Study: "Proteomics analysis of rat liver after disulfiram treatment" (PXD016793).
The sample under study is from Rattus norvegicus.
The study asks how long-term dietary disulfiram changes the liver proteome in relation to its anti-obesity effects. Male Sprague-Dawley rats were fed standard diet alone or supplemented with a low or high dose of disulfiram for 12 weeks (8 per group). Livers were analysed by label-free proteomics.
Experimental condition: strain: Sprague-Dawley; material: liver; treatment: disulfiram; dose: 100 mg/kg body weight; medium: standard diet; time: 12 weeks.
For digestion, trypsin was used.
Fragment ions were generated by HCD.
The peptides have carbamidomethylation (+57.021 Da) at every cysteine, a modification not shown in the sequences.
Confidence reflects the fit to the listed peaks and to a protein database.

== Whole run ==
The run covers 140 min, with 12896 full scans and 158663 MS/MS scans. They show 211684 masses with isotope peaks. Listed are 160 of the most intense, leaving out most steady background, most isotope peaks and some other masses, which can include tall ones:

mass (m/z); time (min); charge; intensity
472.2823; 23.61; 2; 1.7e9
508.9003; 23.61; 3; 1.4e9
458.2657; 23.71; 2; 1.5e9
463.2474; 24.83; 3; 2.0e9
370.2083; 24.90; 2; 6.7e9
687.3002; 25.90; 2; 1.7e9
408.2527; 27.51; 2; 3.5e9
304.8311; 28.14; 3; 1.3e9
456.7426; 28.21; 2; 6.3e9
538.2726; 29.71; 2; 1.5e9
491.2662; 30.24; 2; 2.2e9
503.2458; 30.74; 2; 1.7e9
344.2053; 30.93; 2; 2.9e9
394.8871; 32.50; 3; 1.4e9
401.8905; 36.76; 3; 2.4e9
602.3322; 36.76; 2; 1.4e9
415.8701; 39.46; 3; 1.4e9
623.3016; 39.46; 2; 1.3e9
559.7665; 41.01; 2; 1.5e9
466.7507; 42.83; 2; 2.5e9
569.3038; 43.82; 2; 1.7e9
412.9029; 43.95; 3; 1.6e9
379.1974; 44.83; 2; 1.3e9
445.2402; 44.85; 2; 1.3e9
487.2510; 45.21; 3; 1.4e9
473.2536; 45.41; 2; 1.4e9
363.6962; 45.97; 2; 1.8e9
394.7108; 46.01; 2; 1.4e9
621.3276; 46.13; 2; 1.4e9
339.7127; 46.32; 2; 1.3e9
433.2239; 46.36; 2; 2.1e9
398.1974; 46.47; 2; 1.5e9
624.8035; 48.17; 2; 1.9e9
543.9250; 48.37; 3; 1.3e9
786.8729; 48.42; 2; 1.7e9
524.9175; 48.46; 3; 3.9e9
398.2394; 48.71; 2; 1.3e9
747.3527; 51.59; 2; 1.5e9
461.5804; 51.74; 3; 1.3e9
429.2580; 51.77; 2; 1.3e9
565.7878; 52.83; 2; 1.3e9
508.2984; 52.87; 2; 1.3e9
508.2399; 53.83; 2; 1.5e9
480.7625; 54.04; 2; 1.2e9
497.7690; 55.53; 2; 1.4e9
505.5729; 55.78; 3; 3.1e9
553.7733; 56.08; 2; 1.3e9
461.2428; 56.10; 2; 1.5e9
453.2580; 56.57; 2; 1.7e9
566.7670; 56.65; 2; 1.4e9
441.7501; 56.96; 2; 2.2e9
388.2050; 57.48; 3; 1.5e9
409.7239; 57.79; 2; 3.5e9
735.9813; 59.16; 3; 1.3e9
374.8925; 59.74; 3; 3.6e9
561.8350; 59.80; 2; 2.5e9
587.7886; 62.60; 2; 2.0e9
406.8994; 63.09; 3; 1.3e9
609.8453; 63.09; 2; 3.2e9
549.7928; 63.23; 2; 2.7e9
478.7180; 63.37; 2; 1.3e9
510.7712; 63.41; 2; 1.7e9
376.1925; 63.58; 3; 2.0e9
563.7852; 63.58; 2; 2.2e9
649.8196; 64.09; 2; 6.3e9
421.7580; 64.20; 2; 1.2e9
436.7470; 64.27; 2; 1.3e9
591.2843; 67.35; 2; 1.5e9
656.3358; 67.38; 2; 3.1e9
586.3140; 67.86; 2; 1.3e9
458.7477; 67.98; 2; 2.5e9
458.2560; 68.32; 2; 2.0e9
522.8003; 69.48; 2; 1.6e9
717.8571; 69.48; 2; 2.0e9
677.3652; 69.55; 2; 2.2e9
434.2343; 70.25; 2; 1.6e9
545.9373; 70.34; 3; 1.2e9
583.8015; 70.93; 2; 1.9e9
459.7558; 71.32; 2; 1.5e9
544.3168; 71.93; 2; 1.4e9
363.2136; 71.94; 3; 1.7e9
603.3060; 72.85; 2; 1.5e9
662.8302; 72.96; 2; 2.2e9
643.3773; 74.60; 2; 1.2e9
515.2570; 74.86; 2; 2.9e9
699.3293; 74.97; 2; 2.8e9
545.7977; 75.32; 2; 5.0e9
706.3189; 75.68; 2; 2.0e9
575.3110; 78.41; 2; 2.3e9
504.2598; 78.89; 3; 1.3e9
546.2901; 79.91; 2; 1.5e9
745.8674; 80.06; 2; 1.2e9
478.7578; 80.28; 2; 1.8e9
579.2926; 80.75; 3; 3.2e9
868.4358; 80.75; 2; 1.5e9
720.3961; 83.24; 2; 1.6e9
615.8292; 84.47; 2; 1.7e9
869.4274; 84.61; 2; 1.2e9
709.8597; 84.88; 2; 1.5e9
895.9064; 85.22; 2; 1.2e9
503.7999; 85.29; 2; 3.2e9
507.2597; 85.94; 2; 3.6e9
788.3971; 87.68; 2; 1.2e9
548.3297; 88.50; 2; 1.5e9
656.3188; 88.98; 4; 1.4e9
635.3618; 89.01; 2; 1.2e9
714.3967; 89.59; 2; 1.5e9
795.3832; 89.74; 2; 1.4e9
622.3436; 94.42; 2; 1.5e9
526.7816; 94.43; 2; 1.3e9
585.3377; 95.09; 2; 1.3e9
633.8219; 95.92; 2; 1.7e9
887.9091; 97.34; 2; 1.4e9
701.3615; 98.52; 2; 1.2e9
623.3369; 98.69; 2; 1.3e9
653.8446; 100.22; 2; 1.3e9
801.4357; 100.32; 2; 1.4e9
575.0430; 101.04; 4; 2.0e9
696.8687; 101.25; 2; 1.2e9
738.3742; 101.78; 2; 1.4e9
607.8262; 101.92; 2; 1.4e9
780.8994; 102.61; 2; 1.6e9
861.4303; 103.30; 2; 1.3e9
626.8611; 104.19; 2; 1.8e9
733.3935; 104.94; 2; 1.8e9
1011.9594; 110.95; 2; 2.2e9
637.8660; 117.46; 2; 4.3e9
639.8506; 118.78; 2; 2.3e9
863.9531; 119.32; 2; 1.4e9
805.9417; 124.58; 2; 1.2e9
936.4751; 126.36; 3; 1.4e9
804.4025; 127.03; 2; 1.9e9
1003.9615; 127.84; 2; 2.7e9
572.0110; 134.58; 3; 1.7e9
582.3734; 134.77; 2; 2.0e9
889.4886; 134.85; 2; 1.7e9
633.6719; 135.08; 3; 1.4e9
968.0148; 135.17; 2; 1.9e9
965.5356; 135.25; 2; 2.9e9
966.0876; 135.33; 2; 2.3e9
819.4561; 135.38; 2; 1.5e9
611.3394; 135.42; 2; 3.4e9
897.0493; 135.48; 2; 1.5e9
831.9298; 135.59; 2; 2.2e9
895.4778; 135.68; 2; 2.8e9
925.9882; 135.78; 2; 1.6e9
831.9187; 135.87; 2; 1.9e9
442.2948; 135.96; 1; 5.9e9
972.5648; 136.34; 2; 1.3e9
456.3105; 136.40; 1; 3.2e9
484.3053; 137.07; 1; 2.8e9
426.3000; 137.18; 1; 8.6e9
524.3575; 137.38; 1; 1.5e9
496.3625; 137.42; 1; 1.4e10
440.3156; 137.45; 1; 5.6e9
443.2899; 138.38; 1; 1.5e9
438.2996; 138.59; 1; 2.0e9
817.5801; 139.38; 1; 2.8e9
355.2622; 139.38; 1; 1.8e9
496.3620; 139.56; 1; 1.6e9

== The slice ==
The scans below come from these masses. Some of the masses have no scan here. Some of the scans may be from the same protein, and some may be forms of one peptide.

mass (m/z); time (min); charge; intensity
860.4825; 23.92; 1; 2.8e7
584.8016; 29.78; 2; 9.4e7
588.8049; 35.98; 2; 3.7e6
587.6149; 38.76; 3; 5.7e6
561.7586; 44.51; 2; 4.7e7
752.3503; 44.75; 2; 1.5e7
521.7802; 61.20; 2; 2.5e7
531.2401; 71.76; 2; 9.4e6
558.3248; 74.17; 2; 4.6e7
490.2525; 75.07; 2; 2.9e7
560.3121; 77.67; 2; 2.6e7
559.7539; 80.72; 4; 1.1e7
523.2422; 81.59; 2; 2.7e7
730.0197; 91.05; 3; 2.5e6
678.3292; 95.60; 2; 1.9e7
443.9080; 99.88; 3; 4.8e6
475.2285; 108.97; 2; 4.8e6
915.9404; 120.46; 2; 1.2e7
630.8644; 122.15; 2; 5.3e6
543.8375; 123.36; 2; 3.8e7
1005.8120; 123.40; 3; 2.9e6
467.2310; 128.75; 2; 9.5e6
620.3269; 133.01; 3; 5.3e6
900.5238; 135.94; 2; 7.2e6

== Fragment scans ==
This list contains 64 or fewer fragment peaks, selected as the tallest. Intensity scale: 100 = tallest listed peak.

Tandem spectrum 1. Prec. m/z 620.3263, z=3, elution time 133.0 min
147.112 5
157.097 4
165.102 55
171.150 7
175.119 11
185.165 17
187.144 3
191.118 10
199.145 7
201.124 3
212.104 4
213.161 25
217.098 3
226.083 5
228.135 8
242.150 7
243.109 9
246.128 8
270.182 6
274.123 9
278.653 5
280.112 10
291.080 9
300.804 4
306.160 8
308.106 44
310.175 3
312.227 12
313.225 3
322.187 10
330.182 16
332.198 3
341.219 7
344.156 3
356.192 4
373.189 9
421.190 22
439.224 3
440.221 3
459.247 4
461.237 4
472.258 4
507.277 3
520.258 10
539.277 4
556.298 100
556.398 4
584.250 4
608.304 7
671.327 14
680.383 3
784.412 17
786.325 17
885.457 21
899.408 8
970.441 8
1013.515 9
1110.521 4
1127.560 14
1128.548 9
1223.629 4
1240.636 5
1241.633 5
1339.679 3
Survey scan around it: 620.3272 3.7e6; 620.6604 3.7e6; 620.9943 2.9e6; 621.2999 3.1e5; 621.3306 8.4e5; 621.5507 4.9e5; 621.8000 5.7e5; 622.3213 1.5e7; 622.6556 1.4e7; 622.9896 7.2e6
Sequence: FCLVVLNQTLDPHFR (99%)
From: Thiamine pyrophosphokinase (Tpk1, A0A9K3Y7A3)
Peak assignments: y4 556.298, b2 308.106, int LV 213.161, b3 421.190, y7 885.457, int LV-28 185.165, y6 784.412, y9 1127.560, y5 671.327, int LVV 312.227, y1 175.119, b4 520.258, a2 280.112, y2 322.187, int CLV 373.189, int CL 274.123, y8 1013.515, int NQ 243.109, int LN 228.135, int CL-28 246.128, int VV-28 171.150, int VV 199.145, y10 isotope 1241.633, y10 1240.636, y4^2 278.653, y4-17 539.277, y3 459.247, int LNQ 356.192, int CLVV 472.258, int NQT 344.156

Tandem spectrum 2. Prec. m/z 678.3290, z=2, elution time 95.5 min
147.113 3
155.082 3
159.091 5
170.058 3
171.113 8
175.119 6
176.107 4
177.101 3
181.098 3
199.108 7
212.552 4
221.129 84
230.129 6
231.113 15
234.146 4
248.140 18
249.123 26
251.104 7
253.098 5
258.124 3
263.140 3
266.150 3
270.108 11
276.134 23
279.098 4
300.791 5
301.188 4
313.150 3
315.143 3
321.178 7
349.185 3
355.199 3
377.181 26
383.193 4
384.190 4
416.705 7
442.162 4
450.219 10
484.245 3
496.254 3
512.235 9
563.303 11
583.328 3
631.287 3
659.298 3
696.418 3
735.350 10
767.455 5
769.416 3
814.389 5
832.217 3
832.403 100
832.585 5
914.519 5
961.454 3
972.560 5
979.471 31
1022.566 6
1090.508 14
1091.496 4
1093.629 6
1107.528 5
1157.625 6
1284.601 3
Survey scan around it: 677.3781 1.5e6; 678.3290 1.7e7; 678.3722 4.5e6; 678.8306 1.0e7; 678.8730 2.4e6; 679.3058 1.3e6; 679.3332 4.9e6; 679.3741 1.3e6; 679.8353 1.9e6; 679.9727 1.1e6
Sequence: TFQFPGDIESSK (99%)
From: Solute carrier organic anion transporter family member 1A4 (Slco1a4, O35913)
Peak assignments: y8 832.403, a2 221.129, y9 979.471, b2 249.123, b3 377.181, int FQ 276.134, int FQ-28 248.140, b2-18 231.113, y10-17 1090.508, y5 563.303, int PGD 270.108, y7 735.350, y4 450.219, int PGDIE 512.235, y3 321.178, y8^2 416.705, y10 1107.528, y8-18 814.389, int PGDI 383.193, y2 234.146, y1 147.113, y9-18 961.454, int PG 155.082, a3 349.185

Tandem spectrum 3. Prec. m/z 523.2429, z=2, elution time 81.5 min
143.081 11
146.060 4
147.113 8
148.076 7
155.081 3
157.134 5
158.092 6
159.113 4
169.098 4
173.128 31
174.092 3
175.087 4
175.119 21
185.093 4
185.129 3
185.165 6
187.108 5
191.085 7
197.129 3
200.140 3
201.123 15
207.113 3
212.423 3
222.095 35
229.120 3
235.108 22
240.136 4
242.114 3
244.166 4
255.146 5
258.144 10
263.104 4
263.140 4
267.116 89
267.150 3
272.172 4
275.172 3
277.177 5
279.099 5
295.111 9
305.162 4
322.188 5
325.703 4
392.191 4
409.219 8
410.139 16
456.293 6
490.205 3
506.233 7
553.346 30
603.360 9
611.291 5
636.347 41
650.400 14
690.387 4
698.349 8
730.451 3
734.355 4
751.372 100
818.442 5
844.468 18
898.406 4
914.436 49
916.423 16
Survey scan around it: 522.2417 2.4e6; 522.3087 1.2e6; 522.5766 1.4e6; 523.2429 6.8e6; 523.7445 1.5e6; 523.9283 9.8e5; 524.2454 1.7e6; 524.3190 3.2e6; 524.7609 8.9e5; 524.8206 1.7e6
Sequence: MYDINSFR (99%)
From: Solute carrier organic anion transporter family member 1A4 (Slco1a4, O35913) (or a close relative)
Peak assignments: y6 751.372, a2 267.116, y7 914.436, y5 636.347, int SF 235.108, y1 175.119, b3 410.139, int DI-28 201.123, b2 295.111, y3 409.219, y4-17 506.233, y1-17 158.092, int YD 279.099, y2 322.188, y3-17 392.191, y2-17 305.162, int DI 229.120, int SF-28 207.113

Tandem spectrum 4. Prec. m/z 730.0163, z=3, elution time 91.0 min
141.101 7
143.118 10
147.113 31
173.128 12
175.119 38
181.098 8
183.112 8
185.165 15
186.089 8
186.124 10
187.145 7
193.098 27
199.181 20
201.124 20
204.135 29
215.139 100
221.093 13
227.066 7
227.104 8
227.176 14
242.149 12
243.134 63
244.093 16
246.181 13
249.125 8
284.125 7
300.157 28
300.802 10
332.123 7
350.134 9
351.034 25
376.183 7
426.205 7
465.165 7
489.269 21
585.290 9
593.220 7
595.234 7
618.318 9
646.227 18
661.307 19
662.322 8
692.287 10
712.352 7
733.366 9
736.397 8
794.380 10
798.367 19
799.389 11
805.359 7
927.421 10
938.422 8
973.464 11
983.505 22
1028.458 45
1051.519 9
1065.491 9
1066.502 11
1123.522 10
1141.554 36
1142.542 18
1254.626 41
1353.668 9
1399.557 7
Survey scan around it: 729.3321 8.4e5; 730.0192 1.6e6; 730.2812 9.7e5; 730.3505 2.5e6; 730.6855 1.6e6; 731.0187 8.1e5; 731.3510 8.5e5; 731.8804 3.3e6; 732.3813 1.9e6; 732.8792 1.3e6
Sequence: IEGYEDQVLITEHGDLGN[+0.9840]GK (98%)
From: F-actin-capping protein subunit alpha-2 (Capza2, Q3T1K5)
Peak assignments: a2 215.139, b2 243.134, y10 1028.458, y12 1254.626, y11 1141.554, y1 147.113, y2 204.135, b3 300.157, int GY-28 193.098, y5 489.269, int LI-28 199.181, y8 798.367, y7 661.307, int DQ 244.093, int LI 227.176, int GY 221.093, y18^2 973.464, y2-18 186.124, y9 927.421, y11-18 1123.522, int EGY 350.134, y4 376.183, int EGY-18 332.123, int GYED 465.165

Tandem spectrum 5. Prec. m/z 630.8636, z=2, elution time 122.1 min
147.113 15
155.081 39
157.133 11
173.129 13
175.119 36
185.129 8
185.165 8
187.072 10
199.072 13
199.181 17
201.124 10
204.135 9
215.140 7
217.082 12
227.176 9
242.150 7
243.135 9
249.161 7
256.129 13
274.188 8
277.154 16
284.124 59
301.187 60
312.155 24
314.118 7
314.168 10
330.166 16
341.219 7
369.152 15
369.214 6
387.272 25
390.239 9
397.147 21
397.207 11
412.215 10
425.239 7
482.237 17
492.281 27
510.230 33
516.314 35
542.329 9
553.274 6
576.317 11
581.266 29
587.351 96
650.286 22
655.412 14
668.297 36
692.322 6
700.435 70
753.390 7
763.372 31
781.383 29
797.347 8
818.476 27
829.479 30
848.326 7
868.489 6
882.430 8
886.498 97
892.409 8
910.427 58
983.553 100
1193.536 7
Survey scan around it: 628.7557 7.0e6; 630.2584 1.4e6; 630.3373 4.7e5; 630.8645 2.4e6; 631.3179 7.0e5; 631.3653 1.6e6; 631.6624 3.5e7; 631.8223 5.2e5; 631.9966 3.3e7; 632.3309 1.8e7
Sequence: ESLIYLLQPGK (99%)
From: Thiamine pyrophosphokinase (Tpk1, A0A9K3Y7A3)
Peak assignments: y3 301.187, y7 818.476, b3-18 312.155, b3 330.166, y1 147.113, y6 655.412, b2-18 199.072, b2 217.082, y4-17 412.215, y5 542.329, y2 204.135, b4-18 425.239

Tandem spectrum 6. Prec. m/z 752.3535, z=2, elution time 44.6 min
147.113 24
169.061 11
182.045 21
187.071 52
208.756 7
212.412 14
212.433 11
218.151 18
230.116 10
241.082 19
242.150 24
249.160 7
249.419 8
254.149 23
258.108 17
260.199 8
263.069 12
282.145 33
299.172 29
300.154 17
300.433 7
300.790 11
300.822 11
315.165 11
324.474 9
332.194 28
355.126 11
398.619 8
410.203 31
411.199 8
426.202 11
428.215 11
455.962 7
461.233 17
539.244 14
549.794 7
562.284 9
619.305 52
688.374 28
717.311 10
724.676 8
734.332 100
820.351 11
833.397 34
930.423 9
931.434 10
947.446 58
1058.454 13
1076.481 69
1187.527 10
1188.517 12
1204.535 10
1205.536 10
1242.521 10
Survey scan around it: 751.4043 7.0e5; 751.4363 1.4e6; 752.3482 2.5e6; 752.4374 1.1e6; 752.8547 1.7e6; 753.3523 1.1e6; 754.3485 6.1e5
Sequence: EGLQENVDGTENAK (99%)
From: Solute carrier organic anion transporter family member 1A4 (Slco1a4, O35913) (or a close relative)
Peak assignments: y7 734.332, y10 1076.481, y9 947.446, y6 619.305, b2 187.071, y8 833.397, b3-18 282.145, b4-18 410.203, int GLQ 299.172, y3 332.194, int LQ 242.150, y1 147.113, y2 218.151, y4 461.233, int QE 258.108, b3 300.154, b5-18 539.244, b4 428.215, b2-18 169.061, y3-17 315.165, y11-17 1187.527, y9-17 isotope 931.434, y11 isotope 1205.536, y11 1204.535, int QE-28 230.116, y7-17 717.311, y9-17 930.423, y5 562.284

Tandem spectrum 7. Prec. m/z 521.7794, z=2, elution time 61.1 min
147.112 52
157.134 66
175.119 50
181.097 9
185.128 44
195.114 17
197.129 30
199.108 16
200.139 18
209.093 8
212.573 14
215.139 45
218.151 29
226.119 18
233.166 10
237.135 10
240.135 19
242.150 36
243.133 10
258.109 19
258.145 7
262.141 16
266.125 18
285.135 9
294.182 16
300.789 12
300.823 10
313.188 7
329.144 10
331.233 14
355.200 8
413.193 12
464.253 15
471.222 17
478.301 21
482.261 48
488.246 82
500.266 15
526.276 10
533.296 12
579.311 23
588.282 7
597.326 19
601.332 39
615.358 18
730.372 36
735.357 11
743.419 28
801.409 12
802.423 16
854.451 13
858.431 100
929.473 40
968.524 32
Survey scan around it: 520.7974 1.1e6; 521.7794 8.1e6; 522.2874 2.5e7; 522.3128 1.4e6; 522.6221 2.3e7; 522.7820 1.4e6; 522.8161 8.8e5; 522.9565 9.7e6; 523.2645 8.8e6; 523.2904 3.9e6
Sequence: LAGAELPTDR (99%)
From: Steryl-sulfatase (Sts, P15589)
Peak assignments: y8 858.431, y4 488.246, a2 157.134, y1 175.119, b2 185.128, y9 929.473, y5 601.332, y6 730.372, b3 242.150, int GAE 258.109, y4-17 471.222, int PT 199.108, y7 801.409, int AGAE 329.144, int PT-18 181.097, b4 313.188
Likely also present: ELKEPPQGAHFLAK (3+), giving y1 147.112, y2 218.151, b2 243.133, y3 331.233, y4 478.301, b5 597.326, y5 615.358, y7 743.419, y9 968.524

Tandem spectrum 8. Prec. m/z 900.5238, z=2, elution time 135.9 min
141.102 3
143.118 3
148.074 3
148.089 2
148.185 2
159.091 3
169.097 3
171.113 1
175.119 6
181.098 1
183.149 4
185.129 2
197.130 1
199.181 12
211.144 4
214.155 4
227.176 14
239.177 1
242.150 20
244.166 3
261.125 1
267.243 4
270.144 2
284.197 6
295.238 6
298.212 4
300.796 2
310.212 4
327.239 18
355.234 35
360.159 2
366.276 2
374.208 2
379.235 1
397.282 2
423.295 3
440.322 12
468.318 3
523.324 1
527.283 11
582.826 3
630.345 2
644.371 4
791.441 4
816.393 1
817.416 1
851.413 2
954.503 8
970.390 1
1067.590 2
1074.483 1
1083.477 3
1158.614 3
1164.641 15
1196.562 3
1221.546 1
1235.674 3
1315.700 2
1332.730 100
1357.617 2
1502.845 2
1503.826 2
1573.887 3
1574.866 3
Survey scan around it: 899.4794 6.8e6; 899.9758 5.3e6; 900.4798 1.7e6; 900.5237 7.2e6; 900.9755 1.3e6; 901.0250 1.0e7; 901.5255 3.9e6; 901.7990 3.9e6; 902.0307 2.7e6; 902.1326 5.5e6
Sequence: ILAGIPAPIYFGALIDR (99%)
From: Solute carrier organic anion transporter family member 1A4 (Slco1a4, O35913)
Peak assignments: y12 1332.730, b4 355.234, int LAG 242.150, a4 327.239, y10 1164.641, b2 227.176, a2 199.181, a5 440.322, y8 954.503, y1 175.119, y7 791.441, int IP-28 183.149, y6 644.371, b3 298.212, int IP 211.144, int PA 169.097, b5 468.318, y10^2 582.826, y11 1235.674, int GI-28 143.118, int PA-28 141.102, y15 1573.887, y14 1502.845, int PIY 374.208, int LA 185.129, y12-17 1315.700, y9 1067.590, int IPAP 379.235, int GI 171.113

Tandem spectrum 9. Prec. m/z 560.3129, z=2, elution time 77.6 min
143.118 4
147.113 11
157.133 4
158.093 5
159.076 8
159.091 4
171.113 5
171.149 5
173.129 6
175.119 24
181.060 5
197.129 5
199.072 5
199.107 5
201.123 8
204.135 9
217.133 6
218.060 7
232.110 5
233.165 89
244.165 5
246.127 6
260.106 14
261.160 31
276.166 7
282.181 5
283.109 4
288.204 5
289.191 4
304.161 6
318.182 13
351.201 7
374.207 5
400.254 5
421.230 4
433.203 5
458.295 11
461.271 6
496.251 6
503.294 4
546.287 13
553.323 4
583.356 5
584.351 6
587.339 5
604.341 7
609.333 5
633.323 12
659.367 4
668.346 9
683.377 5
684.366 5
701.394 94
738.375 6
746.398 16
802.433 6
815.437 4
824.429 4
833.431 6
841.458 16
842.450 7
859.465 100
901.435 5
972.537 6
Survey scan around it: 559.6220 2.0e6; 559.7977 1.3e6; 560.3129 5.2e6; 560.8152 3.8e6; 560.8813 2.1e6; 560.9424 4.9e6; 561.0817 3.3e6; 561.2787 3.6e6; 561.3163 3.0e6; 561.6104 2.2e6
Sequence: FLGTPTTNLR (99%)
From: Steryl-sulfatase (Sts, P15589)
Peak assignments: y8 859.465, y6 701.394, a2 233.165, b2 261.160, y1 175.119, y8-18 841.458, b3 318.182, int GT 159.076, y5 604.341, y6^2 351.201, y6-17 684.366, y1-17 158.093, y6-18 683.377, int LG 171.113, y2 288.204, int TP 199.107, int LG-28 143.118, y8-18^2 421.230, y4 503.294

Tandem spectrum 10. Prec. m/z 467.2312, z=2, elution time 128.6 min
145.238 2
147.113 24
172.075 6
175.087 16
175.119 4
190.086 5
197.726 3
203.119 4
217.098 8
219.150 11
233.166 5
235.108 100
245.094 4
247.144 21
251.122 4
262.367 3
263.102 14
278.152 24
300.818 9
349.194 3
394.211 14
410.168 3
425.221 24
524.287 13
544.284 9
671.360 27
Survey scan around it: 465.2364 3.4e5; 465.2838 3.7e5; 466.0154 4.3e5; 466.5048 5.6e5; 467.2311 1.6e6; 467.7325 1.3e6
Sequence: DFFVFMK (99%)
From: Solute carrier organic anion transporter family member 1A4 (Slco1a4, O35913)
Peak assignments: a2 235.108, y5 671.360, y2 278.152, y1 147.113, y3 425.221, int FV 247.144, b2 263.102, int FFV 394.211, y4 524.287, int FV-28 219.150, b2-18 245.094, b3 410.168

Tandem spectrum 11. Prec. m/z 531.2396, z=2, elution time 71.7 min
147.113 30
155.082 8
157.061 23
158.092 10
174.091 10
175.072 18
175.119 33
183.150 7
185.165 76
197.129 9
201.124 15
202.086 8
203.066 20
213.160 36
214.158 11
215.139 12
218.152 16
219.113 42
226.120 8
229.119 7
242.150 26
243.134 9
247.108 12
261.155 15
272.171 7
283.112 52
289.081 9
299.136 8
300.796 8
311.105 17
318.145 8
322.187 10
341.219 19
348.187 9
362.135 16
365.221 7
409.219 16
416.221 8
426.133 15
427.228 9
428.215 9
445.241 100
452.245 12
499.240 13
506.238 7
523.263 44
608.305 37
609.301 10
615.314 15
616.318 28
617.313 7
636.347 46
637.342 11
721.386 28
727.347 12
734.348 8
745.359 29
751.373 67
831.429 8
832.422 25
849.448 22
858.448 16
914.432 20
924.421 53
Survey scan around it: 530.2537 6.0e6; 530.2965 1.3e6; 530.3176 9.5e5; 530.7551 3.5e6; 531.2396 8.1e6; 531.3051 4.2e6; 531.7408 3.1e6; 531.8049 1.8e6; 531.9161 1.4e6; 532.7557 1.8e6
Against scan 3, the neutral mass is about 15.99 Da heavier. Shared peaks include scan 3's y1, y2, y3, y5, y6 and y7. Moved by the same mass: scan 3's b2 to 311.105, b3 to 426.133.
Sequence: M[+15.9949]YDINSFR (99%)
From: Solute carrier organic anion transporter family member 1A4 (Slco1a4, O35913) (or a close relative)
Peak assignments: y6 751.373, a2 283.112, y5 636.347, y4 523.263, y1 175.119, y7 914.432, b2 311.105, b3-64 362.135, y3 409.219, b3 426.133, precursor-64^2 499.240, b2-64 247.108, y2 322.187, y1-17 158.092, y6-17 734.348, y4-17 506.238

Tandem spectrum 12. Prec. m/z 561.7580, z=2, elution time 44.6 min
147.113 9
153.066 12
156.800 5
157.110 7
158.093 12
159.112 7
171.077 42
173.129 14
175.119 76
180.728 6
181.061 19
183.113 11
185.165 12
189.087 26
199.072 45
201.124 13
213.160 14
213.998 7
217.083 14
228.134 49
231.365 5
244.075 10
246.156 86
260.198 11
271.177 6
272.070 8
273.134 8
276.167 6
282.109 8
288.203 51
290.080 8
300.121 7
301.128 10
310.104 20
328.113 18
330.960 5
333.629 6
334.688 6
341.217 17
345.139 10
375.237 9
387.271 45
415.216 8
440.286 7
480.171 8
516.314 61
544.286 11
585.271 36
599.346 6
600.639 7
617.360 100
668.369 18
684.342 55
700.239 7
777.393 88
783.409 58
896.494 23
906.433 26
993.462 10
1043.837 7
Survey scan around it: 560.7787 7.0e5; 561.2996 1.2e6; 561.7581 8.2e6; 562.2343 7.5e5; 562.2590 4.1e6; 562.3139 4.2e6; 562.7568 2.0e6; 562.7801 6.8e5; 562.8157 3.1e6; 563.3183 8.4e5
Sequence: ESECTEVLR (99%)
From: Solute carrier organic anion transporter family member 1A4 (Slco1a4, O35913)
Peak assignments: y5 617.360, y6 777.393, y1 175.119, y4 516.314, y2 288.203, y3 387.271, b2-18 199.072, a2 189.087, y7 906.433, b3-18 328.113, b2 217.083, int VL 213.160, int VL-28 185.165, y1-17 158.093, y8 993.462, int EC-18 272.070, int EC 290.080, y1-18 157.110, y5-18 599.346, y2-17 271.177

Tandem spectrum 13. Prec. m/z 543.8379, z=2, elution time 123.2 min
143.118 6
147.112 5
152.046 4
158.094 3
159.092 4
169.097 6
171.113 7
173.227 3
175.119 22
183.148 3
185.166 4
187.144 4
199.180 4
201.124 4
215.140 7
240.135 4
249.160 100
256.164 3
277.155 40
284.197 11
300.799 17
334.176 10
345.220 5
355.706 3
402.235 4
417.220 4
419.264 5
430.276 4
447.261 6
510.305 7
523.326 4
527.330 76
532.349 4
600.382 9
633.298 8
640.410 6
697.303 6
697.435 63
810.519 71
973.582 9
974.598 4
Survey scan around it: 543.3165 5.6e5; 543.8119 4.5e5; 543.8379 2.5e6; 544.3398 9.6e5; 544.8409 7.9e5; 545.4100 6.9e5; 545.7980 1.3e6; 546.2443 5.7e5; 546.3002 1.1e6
Sequence: LYLGLPAALR (95%); else IYLGLPAALR (5%)
The sequence fits with Ile and with Leu.
From: Solute carrier organic anion transporter family member 1A4 (Slco1a4, O35913) (or a close relative)
Peak assignments (top candidate): a2 249.160, y5 527.330, y8 810.519, y7 697.435, b2 277.155, y1 175.119, int LGL 284.197, int YLG 334.176, y9 973.582, int LG 171.113, y5-17 510.305, b4 447.261, y6 640.410, int PA 169.097, int LG-28 143.118, a4 419.264, y4 430.276, int PAA 240.135, y1-17 158.094, int AAL 256.164

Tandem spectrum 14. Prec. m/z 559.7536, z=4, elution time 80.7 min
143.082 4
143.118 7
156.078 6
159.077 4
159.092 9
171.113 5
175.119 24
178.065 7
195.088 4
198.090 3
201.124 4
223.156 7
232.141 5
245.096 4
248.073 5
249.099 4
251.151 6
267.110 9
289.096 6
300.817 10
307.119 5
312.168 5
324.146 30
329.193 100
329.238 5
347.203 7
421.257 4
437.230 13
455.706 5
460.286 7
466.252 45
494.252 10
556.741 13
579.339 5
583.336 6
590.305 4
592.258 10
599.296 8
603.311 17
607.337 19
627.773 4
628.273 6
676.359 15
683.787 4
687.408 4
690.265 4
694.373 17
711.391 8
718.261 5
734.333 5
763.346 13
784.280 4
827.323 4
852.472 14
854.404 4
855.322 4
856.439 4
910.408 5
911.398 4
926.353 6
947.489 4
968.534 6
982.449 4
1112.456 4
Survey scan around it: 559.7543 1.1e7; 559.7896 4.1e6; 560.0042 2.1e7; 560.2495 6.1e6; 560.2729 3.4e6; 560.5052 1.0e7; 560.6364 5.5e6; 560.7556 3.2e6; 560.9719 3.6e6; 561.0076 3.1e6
Sequence: WHLGLSCQAASDFCHHPGR (99%)
From: Steryl-sulfatase (Sts, P15589)
Peak assignments: y3 329.193, y4 466.252, b2 324.146, y1 175.119, b5 607.337, y5 603.311, b6 694.373, b6-18 676.359, y6 763.346, y9^2 556.741, b3 437.230, b4 494.252, y10^2 592.258, W immonium 159.092, int HL-28 223.156, int LG-28 143.118, int CQ 289.096, int HL 251.151, y7 910.408, y2 232.141, a5 579.339, int LG 171.113, y7^2 455.706, y3-17 312.168, int AS 159.077, b7 854.404, y9 1112.456, int LS 201.124, int HLGL 421.257, b8 982.449, int AA 143.082, y11^2 627.773

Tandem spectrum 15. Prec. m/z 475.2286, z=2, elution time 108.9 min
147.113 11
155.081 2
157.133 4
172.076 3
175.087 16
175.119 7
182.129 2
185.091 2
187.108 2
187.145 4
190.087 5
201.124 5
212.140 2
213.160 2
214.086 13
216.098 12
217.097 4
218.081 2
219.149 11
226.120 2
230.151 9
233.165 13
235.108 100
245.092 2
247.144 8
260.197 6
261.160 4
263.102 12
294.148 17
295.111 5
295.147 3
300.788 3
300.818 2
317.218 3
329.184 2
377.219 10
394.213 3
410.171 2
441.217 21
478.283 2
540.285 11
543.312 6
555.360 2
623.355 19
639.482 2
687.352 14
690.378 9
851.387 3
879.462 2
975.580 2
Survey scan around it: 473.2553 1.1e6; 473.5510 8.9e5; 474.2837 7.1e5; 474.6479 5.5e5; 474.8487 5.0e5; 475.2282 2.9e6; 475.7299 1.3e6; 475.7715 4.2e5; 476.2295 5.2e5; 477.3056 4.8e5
Against scan 10, the neutral mass is about 15.99 Da heavier. The peaks in common include scan 10's b2, b3 and y1. Moved by the same mass: scan 10's y2 to 294.148, y3 to 441.217, y4 to 540.285, y5 to 687.352.
Sequence: DFFVFM[+15.9949]K (99%)
From: Solute carrier organic anion transporter family member 1A4 (Slco1a4, O35913)
Peak assignments: a2 235.108, y3 441.217, y5-64 623.355, y2 294.148, y5 687.352, b2 263.102, y1 147.113, y4 540.285, int FV-28 219.149, y3-64 377.219, y2-64 230.151, int FV 247.144, int FM[+15.9949] 295.111, int FFV 394.213, int FF 295.147, b2-18 245.092, b3 410.171

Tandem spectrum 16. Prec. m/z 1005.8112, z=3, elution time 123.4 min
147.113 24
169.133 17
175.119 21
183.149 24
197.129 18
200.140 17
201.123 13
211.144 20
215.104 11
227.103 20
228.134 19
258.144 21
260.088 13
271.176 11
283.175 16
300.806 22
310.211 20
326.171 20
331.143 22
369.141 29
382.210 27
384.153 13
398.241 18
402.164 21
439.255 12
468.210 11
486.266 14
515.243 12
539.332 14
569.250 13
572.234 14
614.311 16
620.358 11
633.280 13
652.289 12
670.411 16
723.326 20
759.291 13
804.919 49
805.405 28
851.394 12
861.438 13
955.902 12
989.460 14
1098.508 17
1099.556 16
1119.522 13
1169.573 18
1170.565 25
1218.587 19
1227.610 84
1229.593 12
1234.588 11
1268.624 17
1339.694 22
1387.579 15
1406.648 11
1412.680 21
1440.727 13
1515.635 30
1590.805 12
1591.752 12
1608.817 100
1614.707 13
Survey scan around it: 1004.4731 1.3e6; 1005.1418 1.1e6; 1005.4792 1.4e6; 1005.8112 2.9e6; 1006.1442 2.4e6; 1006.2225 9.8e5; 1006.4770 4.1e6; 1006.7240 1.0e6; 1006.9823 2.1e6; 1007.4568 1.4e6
Sequence: VDTGMEGSWCGLIPVGQPCNHVTTTGLK with an M+1 precursor (90%)
From: Thiamine pyrophosphokinase (Tpk1, A0A9K3Y7A3)
Peak assignments: y15 1608.817, y11 1227.610, y15^2 804.919, int PVGQ 382.210, y1 147.113, int GSW 331.143, y13 1412.680, int IPV 310.211, y11^2 614.311, y4-17^2 201.123, b8-18 759.291, y16^2 861.438, y15-18 1590.805, y6 620.358, b2 215.104

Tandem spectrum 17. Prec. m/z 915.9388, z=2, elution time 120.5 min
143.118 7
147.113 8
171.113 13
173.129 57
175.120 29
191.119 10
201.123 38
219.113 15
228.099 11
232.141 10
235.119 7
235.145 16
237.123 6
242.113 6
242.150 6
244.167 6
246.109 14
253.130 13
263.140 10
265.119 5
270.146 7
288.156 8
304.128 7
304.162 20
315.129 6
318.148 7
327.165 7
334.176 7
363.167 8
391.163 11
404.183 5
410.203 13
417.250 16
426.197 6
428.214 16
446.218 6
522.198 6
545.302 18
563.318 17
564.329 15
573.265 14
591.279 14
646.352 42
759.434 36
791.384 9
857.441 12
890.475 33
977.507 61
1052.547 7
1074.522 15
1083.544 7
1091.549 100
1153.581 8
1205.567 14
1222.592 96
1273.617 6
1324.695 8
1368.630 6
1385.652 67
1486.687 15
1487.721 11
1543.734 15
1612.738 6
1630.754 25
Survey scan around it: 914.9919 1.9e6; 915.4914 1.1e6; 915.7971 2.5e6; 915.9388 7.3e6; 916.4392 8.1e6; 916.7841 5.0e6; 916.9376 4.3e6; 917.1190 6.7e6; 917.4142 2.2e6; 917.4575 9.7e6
Sequence: SLSGTYMNSMLTQIER (99%)
From: Solute carrier organic anion transporter family member 1A4 (Slco1a4, O35913)
Peak assignments: y9 1091.549, y10 1222.592, y11 1385.652, y8 977.507, a2 173.129, y5 646.352, b2 201.123, y6 759.434, y7 890.475, y1 175.120, y14 1630.754, y2 304.162, y4 545.302, b5-18 428.214, y3 417.250, y12 1486.687, y9-17 1074.522, y13 1543.734, b6-18 591.279, y10-17 1205.567, int SGT 246.109, int SGT-18 228.099, b3 288.156, b3-18 270.146, b4-18 327.165, int TY-28 237.123, int QI 242.150, y14-18 1612.738, y11-17 1368.630, int TY 265.119

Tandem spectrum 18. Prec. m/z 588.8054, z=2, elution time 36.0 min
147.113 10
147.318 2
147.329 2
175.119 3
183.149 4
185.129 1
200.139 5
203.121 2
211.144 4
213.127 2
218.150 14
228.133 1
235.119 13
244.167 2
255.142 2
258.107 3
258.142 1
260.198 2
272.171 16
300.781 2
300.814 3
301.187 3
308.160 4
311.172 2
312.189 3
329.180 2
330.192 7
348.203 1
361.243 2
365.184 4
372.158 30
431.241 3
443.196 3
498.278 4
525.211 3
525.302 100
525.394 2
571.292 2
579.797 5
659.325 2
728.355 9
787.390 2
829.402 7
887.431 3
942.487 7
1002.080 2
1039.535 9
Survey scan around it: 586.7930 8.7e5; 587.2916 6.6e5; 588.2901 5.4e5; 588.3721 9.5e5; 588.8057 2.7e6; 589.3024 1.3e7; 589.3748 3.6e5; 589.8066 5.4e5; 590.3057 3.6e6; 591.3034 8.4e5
Sequence: HPLTPETEPR (99%)
From: Steryl-sulfatase (Sts, P15589)
Peak assignments: y2 272.171, b2 235.119, y6 728.355, y9 1039.535, y7 829.402, y8 942.487, b3-18 330.192, precursor-18^2 579.797, b8-18 887.431, int PLT 312.189, y1 175.119, b4-18 431.241, y2-17 255.142, b3 348.203

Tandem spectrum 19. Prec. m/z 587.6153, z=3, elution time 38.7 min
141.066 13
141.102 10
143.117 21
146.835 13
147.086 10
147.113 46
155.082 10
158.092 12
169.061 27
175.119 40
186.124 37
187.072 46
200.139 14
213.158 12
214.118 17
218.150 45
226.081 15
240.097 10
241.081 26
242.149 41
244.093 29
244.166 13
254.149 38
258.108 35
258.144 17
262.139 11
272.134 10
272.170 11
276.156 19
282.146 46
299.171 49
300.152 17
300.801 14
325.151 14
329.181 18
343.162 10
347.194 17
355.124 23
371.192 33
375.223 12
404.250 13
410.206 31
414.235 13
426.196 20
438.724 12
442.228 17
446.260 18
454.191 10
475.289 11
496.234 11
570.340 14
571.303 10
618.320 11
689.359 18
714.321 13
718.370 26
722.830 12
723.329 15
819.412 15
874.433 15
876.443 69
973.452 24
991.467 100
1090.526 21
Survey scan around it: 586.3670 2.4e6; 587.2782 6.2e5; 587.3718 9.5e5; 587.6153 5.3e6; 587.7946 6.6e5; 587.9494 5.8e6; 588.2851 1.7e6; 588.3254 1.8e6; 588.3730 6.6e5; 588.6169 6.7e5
Relative to scan 6, the neutral mass is about 257.13 Da heavier. Recurring here: that scan's b2, b3 and y1. Moved by the same mass: scan 6's y2 to 475.289 (y4 here), y4 to 718.370 (y6 here), y5 to 819.412 (y7 here), y6 to 876.443 (y8 here), y7 to 991.467 (y9 here).
Sequence: EGLQENVDGTENAKEK (99%)
From: Solute carrier organic anion transporter family member 1A4 (Slco1a4, O35913)
Peak assignments: y9 991.467, y8 876.443, int GLQ 299.171, b3-18 282.146, b2 187.072, y1 147.113, int LQE 371.192, y7^2 410.206, b2-18 169.061, y6 718.370, y9-18 973.452, y10 1090.526, y2 276.156, int AKE 329.181, y2-18 258.144, b3 300.152, y7 819.412, y13-17^2 isotope 723.329, int ENV-18 325.151, y3 404.250, y13-17^2 722.830, y8^2 438.724, y4 475.289, y9^2 496.234, int ENV 343.162

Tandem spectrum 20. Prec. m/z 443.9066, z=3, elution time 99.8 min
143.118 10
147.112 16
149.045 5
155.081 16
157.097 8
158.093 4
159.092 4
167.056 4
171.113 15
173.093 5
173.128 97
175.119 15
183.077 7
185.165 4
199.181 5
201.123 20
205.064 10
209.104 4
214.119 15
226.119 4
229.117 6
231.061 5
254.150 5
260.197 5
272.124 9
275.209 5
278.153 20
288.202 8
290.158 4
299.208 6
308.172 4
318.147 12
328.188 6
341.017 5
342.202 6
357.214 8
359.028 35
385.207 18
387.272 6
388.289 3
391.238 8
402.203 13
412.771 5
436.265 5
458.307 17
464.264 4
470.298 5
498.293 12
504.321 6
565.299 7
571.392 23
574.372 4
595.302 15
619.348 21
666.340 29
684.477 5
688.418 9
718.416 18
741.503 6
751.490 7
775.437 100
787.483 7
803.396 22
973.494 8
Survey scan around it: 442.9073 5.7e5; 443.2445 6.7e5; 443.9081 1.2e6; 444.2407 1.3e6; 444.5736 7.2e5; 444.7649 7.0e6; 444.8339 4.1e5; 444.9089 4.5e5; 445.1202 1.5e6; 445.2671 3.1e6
Sequence: SLGVGLHAFCIR (99%)
From: Solute carrier organic anion transporter family member 1A4 (Slco1a4, O35913)
Peak assignments: a2 173.128, y5 666.340, y6 803.396, b2 201.123, int GVG 214.119, y1 175.119, y4 595.302, y6^2 402.203, y2 288.202, y8 973.494, b4 357.214, y10^2 565.299, int GLH 308.172, y1-17 158.093
Likely also present: IGVDLIMK (2+), giving y1 147.112, b2 171.113, y2 278.153, b4 385.207, y3 391.238, b5 498.293, y4 504.321, y5 619.348, y6 718.416, y7 775.437

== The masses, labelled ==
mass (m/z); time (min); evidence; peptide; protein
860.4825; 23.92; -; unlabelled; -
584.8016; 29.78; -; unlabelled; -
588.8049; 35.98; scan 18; HPLTPETEPR; Sts
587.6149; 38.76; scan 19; EGLQENVDGTENAKEK; Slco1a4
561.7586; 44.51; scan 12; ESECTEVLR; Slco1a4
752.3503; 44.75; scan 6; EGLQENVDGTENAK; Slco1a4 (or a close relative)
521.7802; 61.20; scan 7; LAGAELPTDR; Sts
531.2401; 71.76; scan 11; M[+15.9949]YDINSFR; Slco1a4 (or a close relative)
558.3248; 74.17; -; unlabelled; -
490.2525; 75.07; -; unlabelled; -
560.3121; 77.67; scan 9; FLGTPTTNLR; Sts
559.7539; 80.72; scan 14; WHLGLSCQAASDFCHHPGR; Sts
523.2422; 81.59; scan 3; MYDINSFR; Slco1a4 (or a close relative)
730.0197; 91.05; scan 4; IEGYEDQVLITEHGDLGN[+0.9840]GK; Capza2
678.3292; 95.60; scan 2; TFQFPGDIESSK; Slco1a4
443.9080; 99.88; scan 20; SLGVGLHAFCIR; Slco1a4
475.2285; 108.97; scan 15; DFFVFM[+15.9949]K; Slco1a4
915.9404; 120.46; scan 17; SLSGTYMNSMLTQIER; Slco1a4
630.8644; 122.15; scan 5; ESLIYLLQPGK; Tpk1
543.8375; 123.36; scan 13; LYLGLPAALR; Slco1a4 (or a close relative)
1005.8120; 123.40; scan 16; VDTGMEGSWCGLIPVGQPCNHVTTTGLK with an M+1 precursor; Tpk1
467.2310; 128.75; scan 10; DFFVFMK; Slco1a4
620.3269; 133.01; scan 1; FCLVVLNQTLDPHFR; Tpk1
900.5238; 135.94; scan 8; ILAGIPAPIYFGALIDR; Slco1a4

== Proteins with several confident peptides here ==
- Scans 1, 5 and 16: 3 peptides of Thiamine pyrophosphokinase (Tpk1, A0A9K3Y7A3). These scans cover residues 19-33, 159-169 and 174-201 of its 243 residues.
- Scans 2, 3, 6, 8, 10, 11, 12, 13, 15, 17, 19 and 20: 10 peptides of Solute carrier organic anion transporter family member 1A4 (Slco1a4, O35913). These scans cover residues 34-49, 272-287, 303-309, 544-572, 590-597, 599-608, 624-635 and 647-655 of its 661 residues. 3 of the peptides could also come from a close relative.
- Scans 7, 9, 14 and 18: 4 peptides of Steryl-sulfatase (Sts, P15589). These scans cover residues 134-152, 158-167, 409-418 and 512-521 of its 577 residues.